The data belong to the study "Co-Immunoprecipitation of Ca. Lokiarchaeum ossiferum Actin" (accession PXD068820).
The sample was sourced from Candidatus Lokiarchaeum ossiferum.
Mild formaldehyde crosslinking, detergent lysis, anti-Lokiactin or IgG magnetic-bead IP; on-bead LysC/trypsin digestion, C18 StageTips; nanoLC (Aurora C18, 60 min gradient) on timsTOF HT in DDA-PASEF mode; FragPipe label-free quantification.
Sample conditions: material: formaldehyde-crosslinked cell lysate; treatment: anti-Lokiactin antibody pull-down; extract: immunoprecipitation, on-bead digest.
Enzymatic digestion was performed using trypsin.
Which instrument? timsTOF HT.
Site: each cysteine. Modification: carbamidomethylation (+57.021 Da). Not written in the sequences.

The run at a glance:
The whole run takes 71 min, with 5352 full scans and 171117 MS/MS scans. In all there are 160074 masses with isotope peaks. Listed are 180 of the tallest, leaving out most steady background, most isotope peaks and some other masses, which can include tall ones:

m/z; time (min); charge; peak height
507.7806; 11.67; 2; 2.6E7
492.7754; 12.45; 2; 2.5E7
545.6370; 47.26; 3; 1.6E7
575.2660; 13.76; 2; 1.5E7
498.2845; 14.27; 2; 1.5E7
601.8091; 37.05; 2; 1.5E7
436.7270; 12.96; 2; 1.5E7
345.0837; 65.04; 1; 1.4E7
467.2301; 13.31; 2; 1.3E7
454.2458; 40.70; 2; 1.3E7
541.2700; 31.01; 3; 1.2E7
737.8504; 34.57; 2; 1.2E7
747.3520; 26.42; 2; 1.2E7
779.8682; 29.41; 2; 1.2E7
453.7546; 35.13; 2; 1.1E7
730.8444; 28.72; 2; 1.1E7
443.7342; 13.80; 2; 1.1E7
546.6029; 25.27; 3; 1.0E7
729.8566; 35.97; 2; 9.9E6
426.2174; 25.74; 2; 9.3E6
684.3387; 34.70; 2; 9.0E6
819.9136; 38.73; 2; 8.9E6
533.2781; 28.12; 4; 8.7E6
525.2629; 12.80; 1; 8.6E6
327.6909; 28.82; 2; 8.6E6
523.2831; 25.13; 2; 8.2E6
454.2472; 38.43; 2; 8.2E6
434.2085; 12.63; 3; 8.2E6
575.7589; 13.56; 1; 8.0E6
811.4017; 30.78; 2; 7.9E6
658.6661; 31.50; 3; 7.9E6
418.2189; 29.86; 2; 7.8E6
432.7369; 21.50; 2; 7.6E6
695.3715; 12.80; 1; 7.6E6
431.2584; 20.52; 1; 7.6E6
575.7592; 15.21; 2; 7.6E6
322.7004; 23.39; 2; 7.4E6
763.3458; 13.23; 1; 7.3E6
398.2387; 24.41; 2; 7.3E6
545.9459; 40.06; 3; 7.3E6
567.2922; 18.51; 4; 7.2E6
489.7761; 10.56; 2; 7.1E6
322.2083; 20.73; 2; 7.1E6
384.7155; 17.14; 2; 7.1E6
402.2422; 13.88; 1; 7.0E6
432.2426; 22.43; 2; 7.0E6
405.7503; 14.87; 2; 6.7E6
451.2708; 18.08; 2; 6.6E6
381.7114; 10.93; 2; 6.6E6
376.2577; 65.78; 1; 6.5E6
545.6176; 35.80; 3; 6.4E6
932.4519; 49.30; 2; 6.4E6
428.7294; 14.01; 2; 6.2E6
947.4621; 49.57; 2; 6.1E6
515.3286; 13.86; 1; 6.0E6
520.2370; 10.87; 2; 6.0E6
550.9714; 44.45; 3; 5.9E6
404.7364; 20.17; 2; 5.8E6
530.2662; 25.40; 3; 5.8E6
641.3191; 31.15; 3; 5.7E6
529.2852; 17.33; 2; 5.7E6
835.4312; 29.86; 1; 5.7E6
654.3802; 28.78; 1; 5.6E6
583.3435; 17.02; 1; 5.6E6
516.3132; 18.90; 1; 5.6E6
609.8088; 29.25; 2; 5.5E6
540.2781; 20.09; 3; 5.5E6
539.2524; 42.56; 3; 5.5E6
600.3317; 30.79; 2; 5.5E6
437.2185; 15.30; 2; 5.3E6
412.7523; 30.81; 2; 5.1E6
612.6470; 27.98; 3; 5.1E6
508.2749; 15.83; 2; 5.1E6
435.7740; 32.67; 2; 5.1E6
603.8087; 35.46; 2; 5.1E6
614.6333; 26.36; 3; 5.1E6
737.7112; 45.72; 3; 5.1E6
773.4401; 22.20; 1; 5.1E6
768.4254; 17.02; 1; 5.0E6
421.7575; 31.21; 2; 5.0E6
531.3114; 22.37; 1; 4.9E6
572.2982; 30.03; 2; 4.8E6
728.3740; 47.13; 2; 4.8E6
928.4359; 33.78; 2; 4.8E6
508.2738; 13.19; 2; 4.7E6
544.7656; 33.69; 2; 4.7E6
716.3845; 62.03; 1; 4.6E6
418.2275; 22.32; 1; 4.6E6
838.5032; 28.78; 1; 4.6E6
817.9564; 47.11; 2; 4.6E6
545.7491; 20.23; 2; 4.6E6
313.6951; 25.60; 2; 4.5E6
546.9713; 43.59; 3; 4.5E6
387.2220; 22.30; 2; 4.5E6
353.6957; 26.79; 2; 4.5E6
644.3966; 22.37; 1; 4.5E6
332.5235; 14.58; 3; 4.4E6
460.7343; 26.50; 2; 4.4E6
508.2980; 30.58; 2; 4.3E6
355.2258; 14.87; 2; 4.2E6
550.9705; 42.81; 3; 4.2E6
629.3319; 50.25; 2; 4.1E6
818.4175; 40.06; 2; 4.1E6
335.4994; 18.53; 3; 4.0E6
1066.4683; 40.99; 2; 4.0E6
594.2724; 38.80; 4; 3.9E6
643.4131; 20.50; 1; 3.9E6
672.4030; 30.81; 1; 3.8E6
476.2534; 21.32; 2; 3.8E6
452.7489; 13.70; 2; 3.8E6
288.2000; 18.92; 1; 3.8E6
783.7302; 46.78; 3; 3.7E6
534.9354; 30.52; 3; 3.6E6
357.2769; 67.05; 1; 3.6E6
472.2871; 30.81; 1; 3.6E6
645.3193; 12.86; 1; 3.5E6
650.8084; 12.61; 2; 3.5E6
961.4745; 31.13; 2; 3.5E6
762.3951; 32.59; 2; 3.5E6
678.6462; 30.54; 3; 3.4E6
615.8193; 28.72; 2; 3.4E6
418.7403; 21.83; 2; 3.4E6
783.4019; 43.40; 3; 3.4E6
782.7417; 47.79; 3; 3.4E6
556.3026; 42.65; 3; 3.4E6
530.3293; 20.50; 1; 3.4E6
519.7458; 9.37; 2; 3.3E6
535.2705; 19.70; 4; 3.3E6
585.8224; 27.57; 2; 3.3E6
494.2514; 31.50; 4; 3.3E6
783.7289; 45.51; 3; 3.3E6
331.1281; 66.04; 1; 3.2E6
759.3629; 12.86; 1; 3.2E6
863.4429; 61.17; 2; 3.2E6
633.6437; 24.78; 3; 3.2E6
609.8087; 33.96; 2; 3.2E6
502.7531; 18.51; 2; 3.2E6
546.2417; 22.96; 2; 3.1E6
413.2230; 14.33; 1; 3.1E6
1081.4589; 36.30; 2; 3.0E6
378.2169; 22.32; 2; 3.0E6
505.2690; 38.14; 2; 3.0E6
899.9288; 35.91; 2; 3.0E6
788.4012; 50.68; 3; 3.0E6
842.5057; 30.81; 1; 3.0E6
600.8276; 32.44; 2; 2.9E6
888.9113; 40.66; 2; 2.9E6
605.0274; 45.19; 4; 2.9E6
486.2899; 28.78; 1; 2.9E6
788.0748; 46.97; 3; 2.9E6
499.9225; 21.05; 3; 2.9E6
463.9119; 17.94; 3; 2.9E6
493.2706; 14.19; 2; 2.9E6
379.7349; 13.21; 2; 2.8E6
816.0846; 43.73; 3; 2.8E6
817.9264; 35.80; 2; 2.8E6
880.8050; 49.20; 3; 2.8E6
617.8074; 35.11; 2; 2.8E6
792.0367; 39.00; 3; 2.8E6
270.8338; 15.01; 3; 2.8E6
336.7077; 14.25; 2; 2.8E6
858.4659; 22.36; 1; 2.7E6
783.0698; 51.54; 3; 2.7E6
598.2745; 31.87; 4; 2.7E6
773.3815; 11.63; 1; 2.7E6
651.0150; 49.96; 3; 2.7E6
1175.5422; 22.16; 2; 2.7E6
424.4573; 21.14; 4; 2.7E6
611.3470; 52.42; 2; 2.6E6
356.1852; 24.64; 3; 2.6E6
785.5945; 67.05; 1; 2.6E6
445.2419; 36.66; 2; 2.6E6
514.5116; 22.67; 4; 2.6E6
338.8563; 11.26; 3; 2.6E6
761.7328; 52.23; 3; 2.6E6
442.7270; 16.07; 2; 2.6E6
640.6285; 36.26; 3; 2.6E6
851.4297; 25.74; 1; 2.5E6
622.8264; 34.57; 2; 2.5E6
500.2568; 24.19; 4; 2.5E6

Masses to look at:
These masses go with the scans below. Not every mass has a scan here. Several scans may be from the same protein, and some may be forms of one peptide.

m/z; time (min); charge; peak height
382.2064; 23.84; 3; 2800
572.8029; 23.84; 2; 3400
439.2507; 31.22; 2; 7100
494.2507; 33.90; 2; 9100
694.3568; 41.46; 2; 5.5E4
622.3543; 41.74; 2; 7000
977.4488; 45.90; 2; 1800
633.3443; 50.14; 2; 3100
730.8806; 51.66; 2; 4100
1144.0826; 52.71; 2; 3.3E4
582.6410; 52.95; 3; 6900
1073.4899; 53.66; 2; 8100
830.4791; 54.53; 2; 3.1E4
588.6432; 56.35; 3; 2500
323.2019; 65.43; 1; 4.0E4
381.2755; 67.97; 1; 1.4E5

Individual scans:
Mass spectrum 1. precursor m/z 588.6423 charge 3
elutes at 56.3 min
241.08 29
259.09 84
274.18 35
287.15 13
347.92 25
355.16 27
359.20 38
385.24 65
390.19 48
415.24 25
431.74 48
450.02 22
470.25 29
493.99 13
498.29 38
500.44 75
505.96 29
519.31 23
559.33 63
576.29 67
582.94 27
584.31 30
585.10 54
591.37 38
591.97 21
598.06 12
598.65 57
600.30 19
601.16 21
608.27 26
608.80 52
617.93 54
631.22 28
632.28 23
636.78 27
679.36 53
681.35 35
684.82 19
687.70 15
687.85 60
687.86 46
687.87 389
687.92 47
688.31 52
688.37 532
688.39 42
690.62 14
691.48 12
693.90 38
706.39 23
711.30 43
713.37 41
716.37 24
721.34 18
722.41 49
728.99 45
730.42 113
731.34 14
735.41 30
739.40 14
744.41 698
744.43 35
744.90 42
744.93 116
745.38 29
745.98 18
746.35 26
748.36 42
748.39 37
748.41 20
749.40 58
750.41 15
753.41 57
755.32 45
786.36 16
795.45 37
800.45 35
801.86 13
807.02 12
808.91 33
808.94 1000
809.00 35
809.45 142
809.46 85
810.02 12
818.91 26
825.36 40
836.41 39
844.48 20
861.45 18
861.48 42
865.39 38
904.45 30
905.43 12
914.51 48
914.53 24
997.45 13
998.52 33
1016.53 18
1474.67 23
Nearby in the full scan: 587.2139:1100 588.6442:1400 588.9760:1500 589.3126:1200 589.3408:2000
Ranking:
#1 FRTLTELVREELEE: probable
Fragment assignments:
259.09,y2-18
287.15,b2-17
390.19,y3
679.36,b11-17^2+
687.87,b11^2+
688.37,b11^2+ iso1
735.41,b12-18^2+
744.41,b12^2+
748.39,b6
786.36,y6-18
808.94,b13^2+
861.48,b7
998.52,y8-18
1016.53,y8

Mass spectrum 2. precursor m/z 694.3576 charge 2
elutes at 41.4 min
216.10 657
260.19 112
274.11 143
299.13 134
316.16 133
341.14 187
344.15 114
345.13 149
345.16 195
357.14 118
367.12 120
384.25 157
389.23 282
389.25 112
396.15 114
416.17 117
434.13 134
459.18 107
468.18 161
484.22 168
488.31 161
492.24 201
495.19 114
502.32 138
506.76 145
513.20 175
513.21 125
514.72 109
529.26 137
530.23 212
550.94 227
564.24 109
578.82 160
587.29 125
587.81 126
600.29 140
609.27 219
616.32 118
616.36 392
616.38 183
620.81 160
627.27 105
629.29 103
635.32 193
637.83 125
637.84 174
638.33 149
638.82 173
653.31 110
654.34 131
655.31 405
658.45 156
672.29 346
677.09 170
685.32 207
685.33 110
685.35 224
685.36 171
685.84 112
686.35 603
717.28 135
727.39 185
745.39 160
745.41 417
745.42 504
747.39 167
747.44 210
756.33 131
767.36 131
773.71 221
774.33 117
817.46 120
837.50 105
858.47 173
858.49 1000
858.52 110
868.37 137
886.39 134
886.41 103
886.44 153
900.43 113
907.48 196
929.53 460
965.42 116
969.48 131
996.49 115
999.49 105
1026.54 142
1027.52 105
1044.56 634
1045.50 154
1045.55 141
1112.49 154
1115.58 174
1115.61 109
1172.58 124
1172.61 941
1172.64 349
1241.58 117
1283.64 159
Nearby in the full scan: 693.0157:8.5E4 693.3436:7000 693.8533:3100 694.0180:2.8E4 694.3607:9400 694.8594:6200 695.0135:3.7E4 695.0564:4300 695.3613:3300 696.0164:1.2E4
Ranking:
#1 NTGADALENIEIK: secure
Fragment assignments:
216.10,b2
260.19,y2
316.16,a4
344.15,b4
389.25,y3
459.18,b5
502.32,y4
513.20,b6-17
616.36,y5
685.36,parent-18^2+
685.84,parent-17^2+
727.39,y6-18
745.41,y6
858.49,y7
868.37,b9-18
886.39,b9
929.53,y8
999.49,b10
1026.54,y9-18
1027.52,y9-17
1044.56,y9
1115.58,y10
1172.61,y11
1241.58,b12

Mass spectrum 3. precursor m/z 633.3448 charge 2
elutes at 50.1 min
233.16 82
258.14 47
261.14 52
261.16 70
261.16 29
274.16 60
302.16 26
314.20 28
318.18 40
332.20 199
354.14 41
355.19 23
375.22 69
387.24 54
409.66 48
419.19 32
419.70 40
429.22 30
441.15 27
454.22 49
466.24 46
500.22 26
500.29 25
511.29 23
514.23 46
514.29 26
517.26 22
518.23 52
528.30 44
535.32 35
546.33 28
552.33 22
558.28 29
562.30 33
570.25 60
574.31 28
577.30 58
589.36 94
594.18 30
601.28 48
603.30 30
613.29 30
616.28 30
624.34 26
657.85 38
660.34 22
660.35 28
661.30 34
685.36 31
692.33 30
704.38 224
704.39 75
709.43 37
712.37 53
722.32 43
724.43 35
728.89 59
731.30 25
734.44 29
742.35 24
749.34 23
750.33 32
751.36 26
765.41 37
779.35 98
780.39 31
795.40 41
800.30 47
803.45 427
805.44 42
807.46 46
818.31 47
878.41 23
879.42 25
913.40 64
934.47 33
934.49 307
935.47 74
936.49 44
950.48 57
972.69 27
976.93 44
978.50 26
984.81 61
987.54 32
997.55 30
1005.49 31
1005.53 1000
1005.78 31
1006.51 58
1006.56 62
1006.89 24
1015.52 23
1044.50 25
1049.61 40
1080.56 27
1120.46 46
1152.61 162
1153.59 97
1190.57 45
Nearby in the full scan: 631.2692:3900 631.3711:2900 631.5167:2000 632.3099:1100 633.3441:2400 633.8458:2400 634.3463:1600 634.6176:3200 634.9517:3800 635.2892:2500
Ranking:
#1 IFAMVDTIVEK: secure
Fragment assignments:
233.16,a2
261.16,b2
314.20,int(TIV)
332.20,b3
375.22,y3
562.30,b5
589.36,y5
624.34,parent-18^2+
704.38,y6
803.45,y7
934.49,y8
987.54,y9-18
1005.53,y9
1152.61,y10

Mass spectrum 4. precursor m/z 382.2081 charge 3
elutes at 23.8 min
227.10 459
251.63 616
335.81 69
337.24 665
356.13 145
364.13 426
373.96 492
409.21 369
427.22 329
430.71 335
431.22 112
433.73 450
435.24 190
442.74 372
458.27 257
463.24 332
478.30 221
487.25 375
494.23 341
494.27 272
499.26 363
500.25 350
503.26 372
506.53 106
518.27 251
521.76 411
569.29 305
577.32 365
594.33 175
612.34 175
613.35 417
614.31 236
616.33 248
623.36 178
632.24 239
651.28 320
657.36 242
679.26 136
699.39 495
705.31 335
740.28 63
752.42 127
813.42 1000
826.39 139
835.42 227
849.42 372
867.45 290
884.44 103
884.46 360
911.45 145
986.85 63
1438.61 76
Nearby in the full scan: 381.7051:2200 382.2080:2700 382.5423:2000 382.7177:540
Ranking:
#1 FIANSLHTNK: secure
Fragment assignments:
433.73,b8-18^2+
442.74,b8^2+
499.26,y4
594.33,y5-18
612.34,y5
699.39,y6
813.42,y7
867.45,b8-17
884.46,b8

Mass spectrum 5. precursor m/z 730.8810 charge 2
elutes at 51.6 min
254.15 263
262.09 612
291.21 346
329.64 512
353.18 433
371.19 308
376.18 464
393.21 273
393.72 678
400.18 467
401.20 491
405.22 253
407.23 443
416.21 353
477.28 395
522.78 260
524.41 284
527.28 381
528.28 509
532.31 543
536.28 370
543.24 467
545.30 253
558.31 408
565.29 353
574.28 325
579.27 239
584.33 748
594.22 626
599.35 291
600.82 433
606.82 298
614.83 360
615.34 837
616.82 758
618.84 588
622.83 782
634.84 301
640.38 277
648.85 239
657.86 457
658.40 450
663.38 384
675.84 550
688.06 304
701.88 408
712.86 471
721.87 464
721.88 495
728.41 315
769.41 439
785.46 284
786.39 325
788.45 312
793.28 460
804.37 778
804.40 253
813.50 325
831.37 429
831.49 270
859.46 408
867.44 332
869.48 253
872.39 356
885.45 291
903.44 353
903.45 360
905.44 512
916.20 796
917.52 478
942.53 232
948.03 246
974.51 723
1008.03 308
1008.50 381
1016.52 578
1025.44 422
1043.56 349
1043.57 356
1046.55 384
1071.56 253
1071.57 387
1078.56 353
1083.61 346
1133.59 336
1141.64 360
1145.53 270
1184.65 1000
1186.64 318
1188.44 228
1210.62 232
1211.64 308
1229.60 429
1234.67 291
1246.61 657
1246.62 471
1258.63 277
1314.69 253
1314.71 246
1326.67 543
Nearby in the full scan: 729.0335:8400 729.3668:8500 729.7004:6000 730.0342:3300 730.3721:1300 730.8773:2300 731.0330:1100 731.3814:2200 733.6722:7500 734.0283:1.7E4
Ranking:
#1 TLTELVREELEE: secure
Fragment assignments:
527.28,b9-18^2+
558.31,b5
721.87,parent-18^2+
804.37,y6
903.44,y7
942.53,b8
1016.52,y8
1043.56,a9
1071.57,b9
1184.65,b10
1246.61,y10

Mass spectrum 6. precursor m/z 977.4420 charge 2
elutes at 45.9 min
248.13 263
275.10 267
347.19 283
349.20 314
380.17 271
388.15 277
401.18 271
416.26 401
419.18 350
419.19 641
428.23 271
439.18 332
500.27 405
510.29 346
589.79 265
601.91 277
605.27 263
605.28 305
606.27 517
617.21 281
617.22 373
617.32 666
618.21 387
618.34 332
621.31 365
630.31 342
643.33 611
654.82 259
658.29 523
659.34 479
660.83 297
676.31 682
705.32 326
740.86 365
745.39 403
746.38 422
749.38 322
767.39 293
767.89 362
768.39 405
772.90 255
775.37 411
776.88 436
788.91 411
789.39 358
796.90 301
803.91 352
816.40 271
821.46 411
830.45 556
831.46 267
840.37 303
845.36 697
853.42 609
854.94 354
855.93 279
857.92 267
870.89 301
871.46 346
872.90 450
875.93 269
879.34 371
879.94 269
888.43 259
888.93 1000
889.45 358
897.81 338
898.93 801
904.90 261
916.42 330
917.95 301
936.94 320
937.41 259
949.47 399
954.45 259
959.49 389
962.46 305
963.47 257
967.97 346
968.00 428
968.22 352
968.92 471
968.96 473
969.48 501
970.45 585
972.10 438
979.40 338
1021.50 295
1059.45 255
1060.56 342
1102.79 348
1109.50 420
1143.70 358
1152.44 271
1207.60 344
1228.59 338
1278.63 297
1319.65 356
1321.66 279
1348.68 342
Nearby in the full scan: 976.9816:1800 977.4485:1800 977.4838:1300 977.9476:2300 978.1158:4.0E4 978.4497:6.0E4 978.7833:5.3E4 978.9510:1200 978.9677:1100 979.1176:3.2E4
Ranking:
#1 CNLSCPICFANSNALGR: probable
Fragment assignments:
388.15,b3
416.26,y4
617.21,b5-18
845.36,b7
888.43,y16-18^2+
888.93,y16-17^2+
949.47,y9
968.92,parent-17^2+
1109.50,y10
1152.44,b9
1319.65,y12

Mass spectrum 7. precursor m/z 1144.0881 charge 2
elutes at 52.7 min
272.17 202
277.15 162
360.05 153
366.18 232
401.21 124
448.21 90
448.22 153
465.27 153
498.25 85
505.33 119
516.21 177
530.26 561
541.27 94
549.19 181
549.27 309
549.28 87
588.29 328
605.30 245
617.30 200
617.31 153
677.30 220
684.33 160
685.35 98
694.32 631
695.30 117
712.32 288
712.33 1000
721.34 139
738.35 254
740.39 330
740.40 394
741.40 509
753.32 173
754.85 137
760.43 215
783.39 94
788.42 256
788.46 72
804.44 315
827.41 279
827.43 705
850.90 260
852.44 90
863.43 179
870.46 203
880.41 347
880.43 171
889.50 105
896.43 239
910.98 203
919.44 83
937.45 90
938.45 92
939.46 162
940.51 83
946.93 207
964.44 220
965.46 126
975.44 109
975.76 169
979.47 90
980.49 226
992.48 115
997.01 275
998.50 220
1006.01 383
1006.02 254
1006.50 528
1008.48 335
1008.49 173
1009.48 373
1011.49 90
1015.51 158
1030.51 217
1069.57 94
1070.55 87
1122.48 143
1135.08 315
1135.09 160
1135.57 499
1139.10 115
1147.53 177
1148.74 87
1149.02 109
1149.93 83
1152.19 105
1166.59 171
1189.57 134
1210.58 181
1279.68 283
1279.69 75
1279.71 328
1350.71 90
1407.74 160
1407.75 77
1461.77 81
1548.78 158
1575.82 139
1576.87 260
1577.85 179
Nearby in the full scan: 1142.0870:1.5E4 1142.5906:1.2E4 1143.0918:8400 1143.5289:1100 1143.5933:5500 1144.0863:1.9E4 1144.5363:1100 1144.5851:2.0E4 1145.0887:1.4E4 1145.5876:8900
Ranking:
#1 YLGNTYPAGAPLEISPIEEPR: secure
Fragment assignments:
272.17,y2
277.15,b2
401.21,y3
448.22,b4
530.26,y4
549.27,b5
694.32,b6-18
695.30,b6-17
712.33,b6
740.39,y6
788.42,y15^2+
827.43,y7
880.41,b8
919.44,b9-18
937.45,b9
938.45,b9 iso1
940.51,y8
980.49,a10
997.01,y19-18^2+
1006.01,y19^2+
1008.48,b10
1009.48,b10 iso1
1069.57,y9
1135.08,parent-18^2+
1135.57,parent-17^2+
1279.69,y11
1350.71,y12
1407.75,y13
1461.77,y14-17
1575.82,y15

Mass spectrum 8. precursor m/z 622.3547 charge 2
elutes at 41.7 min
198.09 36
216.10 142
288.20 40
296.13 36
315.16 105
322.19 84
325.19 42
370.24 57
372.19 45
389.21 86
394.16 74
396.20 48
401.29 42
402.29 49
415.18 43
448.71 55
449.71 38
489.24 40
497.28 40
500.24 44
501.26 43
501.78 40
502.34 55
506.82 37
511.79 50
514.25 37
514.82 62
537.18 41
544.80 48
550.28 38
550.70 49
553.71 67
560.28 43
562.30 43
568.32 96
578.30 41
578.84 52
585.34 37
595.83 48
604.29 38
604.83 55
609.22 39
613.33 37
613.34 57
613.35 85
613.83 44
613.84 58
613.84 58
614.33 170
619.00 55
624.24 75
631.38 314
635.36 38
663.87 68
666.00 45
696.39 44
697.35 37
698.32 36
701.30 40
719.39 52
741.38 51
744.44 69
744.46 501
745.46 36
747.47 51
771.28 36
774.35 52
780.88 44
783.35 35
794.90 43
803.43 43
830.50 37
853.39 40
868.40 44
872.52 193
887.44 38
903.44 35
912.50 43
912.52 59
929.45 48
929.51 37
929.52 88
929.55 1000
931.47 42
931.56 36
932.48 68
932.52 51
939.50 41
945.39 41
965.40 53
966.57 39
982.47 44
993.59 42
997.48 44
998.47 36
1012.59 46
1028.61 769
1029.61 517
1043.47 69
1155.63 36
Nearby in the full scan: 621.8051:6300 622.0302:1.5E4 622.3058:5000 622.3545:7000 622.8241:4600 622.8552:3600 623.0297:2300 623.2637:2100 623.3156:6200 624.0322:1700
Ranking:
#1 SQVGQIETIIR: secure
Fragment assignments:
198.09,b2-18
216.10,b2
288.20,y2
315.16,b3
372.19,b4
401.29,y3
500.24,b5
502.34,y4
514.82,y9^2+
578.84,y10^2+
585.34,a6
613.33,b6
613.35,parent-18^2+
613.84,parent-17^2+
631.38,y5
744.46,y6
872.52,y7
912.52,y8-17
929.55,y8
1028.61,y9

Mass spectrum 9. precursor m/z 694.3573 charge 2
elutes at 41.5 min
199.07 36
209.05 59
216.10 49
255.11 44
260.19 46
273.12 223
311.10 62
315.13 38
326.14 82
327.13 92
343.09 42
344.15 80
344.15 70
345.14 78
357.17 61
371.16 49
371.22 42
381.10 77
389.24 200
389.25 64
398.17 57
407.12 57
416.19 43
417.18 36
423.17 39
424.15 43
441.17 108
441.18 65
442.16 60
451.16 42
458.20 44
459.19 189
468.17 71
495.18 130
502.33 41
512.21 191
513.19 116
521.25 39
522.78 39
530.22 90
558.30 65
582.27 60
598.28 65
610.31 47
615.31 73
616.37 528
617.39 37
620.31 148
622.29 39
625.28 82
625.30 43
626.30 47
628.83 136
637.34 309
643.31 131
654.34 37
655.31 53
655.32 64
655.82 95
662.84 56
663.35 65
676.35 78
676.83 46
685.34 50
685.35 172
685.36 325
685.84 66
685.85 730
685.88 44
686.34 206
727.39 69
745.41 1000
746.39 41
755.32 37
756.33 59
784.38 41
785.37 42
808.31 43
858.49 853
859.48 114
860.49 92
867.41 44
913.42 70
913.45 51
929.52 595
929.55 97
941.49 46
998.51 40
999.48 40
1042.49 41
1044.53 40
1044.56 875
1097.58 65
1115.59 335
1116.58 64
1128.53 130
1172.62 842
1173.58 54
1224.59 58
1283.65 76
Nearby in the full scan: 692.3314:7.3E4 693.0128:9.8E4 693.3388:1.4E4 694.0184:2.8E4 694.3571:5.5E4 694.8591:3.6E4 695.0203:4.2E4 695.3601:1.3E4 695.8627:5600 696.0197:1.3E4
The same precursor as scan 2 and at about the same time. Shared peaks include that scan's y4, y5, y6, y7, y8, y9, y10 and y11.
Ranking:
#1 NTGADALENIEIK: secure
Fragment assignments:
199.07,b2-17
216.10,b2
255.11,b3-18
260.19,y2
273.12,b3
315.13,int(GADA)
326.14,b4-18
327.13,b4-17
344.15,b4
345.14,int(TGAD)
357.17,int(LEN)
371.22,y3-18
389.24,y3
441.18,b5-18
442.16,b5-17
459.19,b5
502.33,y4
512.21,b6-18
513.19,b6-17
522.78,y9^2+
530.22,b6
558.30,y10^2+
615.31,a7
616.37,y5
625.30,b7-18
628.83,y12-17^2+
637.34,y12^2+
643.31,b7
685.35,parent-18^2+
685.84,parent-17^2+
727.39,y6-18
745.41,y6
755.32,b8-17
858.49,y7
929.52,y8
999.48,b10
1044.56,y9
1097.58,y10-18
1115.59,y10
1128.53,b11
1172.62,y11
1224.59,b12-17

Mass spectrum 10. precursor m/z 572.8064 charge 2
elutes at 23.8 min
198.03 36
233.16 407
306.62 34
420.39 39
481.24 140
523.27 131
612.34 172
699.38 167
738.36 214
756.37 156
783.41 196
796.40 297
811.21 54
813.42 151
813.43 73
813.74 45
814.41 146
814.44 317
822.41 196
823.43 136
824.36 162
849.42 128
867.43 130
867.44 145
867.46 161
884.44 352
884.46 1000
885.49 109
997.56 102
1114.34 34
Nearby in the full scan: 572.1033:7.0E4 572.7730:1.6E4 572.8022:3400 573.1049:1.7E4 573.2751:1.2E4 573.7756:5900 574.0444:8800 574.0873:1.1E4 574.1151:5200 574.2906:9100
Same neutral mass as scan 4, at another charge and at about the same time. Shared peaks include that scan's b8, y5, y6 and y7.
Ranking:
#1 FIANSLHTNK: secure
Fragment assignments:
481.24,y4-18
612.34,y5
699.38,y6
783.41,b7
796.40,y7-17
813.42,y7
867.43,y8-17
867.44,b8-17
884.46,b8
997.56,y9

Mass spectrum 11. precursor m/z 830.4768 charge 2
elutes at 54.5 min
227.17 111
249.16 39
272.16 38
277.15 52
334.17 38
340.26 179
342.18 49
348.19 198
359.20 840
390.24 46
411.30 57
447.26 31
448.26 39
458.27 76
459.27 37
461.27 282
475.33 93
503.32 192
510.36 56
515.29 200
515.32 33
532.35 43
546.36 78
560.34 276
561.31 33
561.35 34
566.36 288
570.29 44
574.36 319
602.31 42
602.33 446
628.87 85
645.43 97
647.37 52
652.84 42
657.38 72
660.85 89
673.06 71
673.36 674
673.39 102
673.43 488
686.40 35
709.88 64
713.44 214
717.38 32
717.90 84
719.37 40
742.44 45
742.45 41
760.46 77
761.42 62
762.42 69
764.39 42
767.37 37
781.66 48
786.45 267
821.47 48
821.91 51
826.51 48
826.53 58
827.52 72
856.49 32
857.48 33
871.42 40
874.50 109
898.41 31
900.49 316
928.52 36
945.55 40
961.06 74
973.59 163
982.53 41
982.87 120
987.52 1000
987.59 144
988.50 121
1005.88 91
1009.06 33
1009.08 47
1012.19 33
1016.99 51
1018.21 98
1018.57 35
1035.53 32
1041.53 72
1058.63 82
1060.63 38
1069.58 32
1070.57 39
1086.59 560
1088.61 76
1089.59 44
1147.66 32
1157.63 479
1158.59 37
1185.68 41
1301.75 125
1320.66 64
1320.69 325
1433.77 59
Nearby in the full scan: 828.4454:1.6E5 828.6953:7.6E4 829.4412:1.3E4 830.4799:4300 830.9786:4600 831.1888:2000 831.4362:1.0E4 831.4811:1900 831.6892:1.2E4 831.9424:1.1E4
Ranking:
#1 GLIYRASLLASGVPSR: favoured
Fragment assignments:
342.18,y3-17
359.20,y3
390.24,int(LIY)
447.26,b4
458.27,y4
515.29,y5
602.33,y6
657.38,b6-17
673.36,y7
761.42,b7
786.45,y8
821.47,parent-18^2+
856.49,b8-18
857.48,b8-17
874.50,b8
987.59,b9
1058.63,b10
1185.68,b12-17
1301.75,b13

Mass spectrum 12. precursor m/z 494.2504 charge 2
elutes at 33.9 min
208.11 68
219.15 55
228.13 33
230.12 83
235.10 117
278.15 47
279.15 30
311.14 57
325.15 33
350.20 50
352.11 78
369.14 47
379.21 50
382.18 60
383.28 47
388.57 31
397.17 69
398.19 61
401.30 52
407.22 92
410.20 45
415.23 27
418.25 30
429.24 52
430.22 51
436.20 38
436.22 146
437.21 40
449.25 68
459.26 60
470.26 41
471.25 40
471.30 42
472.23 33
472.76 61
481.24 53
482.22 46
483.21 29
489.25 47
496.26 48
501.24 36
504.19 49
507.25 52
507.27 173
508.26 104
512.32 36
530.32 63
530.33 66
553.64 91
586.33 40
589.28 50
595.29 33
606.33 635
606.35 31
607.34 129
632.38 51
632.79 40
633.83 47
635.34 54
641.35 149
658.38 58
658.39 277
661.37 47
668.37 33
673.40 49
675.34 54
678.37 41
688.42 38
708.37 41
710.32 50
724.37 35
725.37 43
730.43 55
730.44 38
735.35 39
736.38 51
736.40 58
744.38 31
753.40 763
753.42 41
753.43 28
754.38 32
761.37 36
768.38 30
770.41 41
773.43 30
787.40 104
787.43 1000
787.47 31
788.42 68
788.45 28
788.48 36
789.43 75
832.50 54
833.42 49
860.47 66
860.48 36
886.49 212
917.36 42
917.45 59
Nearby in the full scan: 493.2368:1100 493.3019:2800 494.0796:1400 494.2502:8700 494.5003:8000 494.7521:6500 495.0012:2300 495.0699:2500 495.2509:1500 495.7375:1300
Ranking:
#1 AYFVAGTMK: secure
Fragment assignments:
228.13,int(VAG)
278.15,y2
382.18,b3
410.20,int(YFV)
436.22,y4
481.24,b4
489.25,y5-18
507.27,y5
606.33,y6
736.38,y7-17
753.40,y7

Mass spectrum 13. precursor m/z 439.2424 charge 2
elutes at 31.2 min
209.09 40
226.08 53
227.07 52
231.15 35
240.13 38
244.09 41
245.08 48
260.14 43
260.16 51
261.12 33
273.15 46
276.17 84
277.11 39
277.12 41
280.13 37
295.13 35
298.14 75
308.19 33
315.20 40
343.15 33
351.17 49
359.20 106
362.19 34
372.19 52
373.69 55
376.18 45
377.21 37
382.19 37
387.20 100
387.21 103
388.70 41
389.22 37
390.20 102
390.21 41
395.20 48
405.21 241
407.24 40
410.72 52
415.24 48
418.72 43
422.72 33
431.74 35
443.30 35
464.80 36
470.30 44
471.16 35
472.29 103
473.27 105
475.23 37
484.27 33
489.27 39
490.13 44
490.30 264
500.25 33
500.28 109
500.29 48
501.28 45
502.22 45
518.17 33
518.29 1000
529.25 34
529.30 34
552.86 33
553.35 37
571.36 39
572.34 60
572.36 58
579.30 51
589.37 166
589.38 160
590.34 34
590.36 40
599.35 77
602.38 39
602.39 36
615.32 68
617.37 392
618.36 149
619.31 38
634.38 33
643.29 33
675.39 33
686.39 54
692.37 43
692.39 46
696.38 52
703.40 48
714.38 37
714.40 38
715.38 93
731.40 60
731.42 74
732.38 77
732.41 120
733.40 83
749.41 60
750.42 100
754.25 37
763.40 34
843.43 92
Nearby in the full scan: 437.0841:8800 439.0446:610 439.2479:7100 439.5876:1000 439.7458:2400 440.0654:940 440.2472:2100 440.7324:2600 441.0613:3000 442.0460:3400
Ranking:
#1 KFELVNQ: probable
Fragment assignments:
244.09,y2-17
261.12,y2
276.17,b2
377.21,a3
387.20,b3-18
405.21,b3
473.27,y4
489.27,int(FELV)
490.30,a4
500.28,b4-18
501.28,b4-17
518.29,b4
599.35,b5-18
617.37,b5
714.38,b6-17
731.42,b6

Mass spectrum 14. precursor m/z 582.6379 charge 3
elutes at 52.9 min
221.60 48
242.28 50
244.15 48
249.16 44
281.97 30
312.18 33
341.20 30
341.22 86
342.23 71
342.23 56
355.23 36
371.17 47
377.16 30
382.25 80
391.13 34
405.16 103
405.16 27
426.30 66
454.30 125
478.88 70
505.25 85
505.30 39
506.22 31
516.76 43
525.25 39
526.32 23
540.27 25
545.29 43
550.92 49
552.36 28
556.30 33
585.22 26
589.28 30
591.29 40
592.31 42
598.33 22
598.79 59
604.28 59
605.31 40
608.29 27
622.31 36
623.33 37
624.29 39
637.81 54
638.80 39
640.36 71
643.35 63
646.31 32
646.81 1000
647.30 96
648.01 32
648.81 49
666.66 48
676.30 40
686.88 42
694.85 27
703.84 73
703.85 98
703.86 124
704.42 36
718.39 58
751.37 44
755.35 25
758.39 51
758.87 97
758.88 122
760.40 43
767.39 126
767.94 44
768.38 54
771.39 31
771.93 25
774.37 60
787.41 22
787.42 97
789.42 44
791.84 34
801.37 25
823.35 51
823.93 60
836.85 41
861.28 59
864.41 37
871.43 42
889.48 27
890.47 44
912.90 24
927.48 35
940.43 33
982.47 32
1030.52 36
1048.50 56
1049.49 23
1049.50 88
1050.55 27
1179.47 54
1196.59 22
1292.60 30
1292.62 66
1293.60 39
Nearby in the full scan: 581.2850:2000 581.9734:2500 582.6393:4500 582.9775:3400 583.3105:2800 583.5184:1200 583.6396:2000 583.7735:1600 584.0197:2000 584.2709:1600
Ranking:
#1 VLQIPFCTFNTIHR: secure
Fragment assignments:
312.18,y2
341.22,b3
405.16,int(PFC)
454.30,b4
526.32,y4
589.28,y9-18^2+
623.33,y5-17
637.81,y10-18^2+
640.36,y5
646.81,y10^2+
694.85,y11-17^2+
758.39,y12-18^2+
758.87,y12-17^2+
767.39,y12^2+
787.42,y6
823.93,y13^2+
871.43,y7-17
1048.50,y8
1292.62,y10

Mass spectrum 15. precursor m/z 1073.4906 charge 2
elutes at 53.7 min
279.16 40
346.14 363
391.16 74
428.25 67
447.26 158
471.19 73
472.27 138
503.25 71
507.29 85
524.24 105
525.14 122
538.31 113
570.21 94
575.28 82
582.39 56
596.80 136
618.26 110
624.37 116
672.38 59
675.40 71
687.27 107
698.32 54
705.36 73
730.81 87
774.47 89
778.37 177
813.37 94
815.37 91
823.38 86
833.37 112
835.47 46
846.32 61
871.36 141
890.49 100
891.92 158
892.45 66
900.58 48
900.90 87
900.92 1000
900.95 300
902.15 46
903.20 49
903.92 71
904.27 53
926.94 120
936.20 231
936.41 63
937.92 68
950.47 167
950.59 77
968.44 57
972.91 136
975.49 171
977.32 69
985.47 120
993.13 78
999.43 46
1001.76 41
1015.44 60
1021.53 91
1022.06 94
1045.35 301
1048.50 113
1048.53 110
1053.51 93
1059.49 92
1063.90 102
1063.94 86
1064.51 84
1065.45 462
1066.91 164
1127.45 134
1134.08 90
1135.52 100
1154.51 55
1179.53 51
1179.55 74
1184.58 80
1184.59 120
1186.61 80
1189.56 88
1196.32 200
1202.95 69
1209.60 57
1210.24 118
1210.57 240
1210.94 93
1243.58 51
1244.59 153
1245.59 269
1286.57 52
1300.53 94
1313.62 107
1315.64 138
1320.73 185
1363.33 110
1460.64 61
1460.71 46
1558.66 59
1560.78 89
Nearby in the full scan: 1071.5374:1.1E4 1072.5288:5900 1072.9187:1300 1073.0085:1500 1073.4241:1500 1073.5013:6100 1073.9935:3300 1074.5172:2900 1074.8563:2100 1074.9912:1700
Ranking:
#1 DMVPENFEYADYSLEPVK: probable
Fragment assignments:
346.14,b3
472.27,y4
833.37,b7
835.47,y7
891.92,y15-18^2+
900.92,y15^2+
950.47,y8
1021.53,y9
1184.58,y10
1313.62,y11
1460.71,y12

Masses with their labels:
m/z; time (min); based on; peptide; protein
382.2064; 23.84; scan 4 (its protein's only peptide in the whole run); FIANSLHTNK; Methyltransferase (A0ABY6HTJ4) (rests on one peptide)
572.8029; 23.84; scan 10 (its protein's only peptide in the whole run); FIANSLHTNK; Methyltransferase (A0ABY6HTJ4) (rests on one peptide)
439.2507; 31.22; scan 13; KFELVNQ; rpl44e
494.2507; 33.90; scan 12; AYFVAGTMK; 7,8-dihydro-6-hydroxymethylpterin dimethyltransferase (A0ABY6HT98)
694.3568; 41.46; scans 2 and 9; NTGADALENIEIK; DUF11 domain-containing protein (A0ABY6HWE5)
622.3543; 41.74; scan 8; SQVGQIETIIR; Uncharacterized protein (A0ABY6HK56)
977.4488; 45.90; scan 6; CNLSCPICFANSNALGR; 7,8-dihydro-6-hydroxymethylpterin dimethyltransferase (A0ABY6HT98)
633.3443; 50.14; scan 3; IFAMVDTIVEK; Uncharacterized protein (A0ABY6HK56)
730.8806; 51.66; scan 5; TLTELVREELEE; SCP2 domain-containing protein (A0ABY6HWK6)
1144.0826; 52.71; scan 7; YLGNTYPAGAPLEISPIEEPR; DUF11 domain-containing protein (A0ABY6HWE5)
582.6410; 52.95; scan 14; VLQIPFCTFNTIHR; 7,8-dihydro-6-hydroxymethylpterin dimethyltransferase (A0ABY6HT98)
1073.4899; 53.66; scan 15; DMVPENFEYADYSLEPVK; DUF11 domain-containing protein (A0ABY6HWE5)
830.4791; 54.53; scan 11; GLIYRASLLASGVPSR (uncertain); -
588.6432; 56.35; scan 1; FRTLTELVREELEE; SCP2 domain-containing protein (A0ABY6HWK6)
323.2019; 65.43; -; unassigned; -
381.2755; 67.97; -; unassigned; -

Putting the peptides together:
- Scans 1 and 5: 2 peptides of SCP2 domain-containing protein (NEF87_003517, A0ABY6HWK6). These scans cover residues 125-138 of its 138 residues.
- Scans 2, 7, 9 and 15: 3 peptides of DUF11 domain-containing protein (NEF87_004105, A0ABY6HWE5). These scans cover residues 636-656 and 689-719 of its 764 residues.
- Scans 3 and 8: 2 peptides of Uncharacterized protein (NEF87_000185, A0ABY6HK56). These scans cover residues 159-169 and 180-190 of its 359 residues.
- Scans 6, 12 and 14: 3 peptides of 7,8-dihydro-6-hydroxymethylpterin dimethyltransferase (NEF87_003027, A0ABY6HT98). These scans cover residues 115-131, 443-451 and 527-540 of its 573 residues.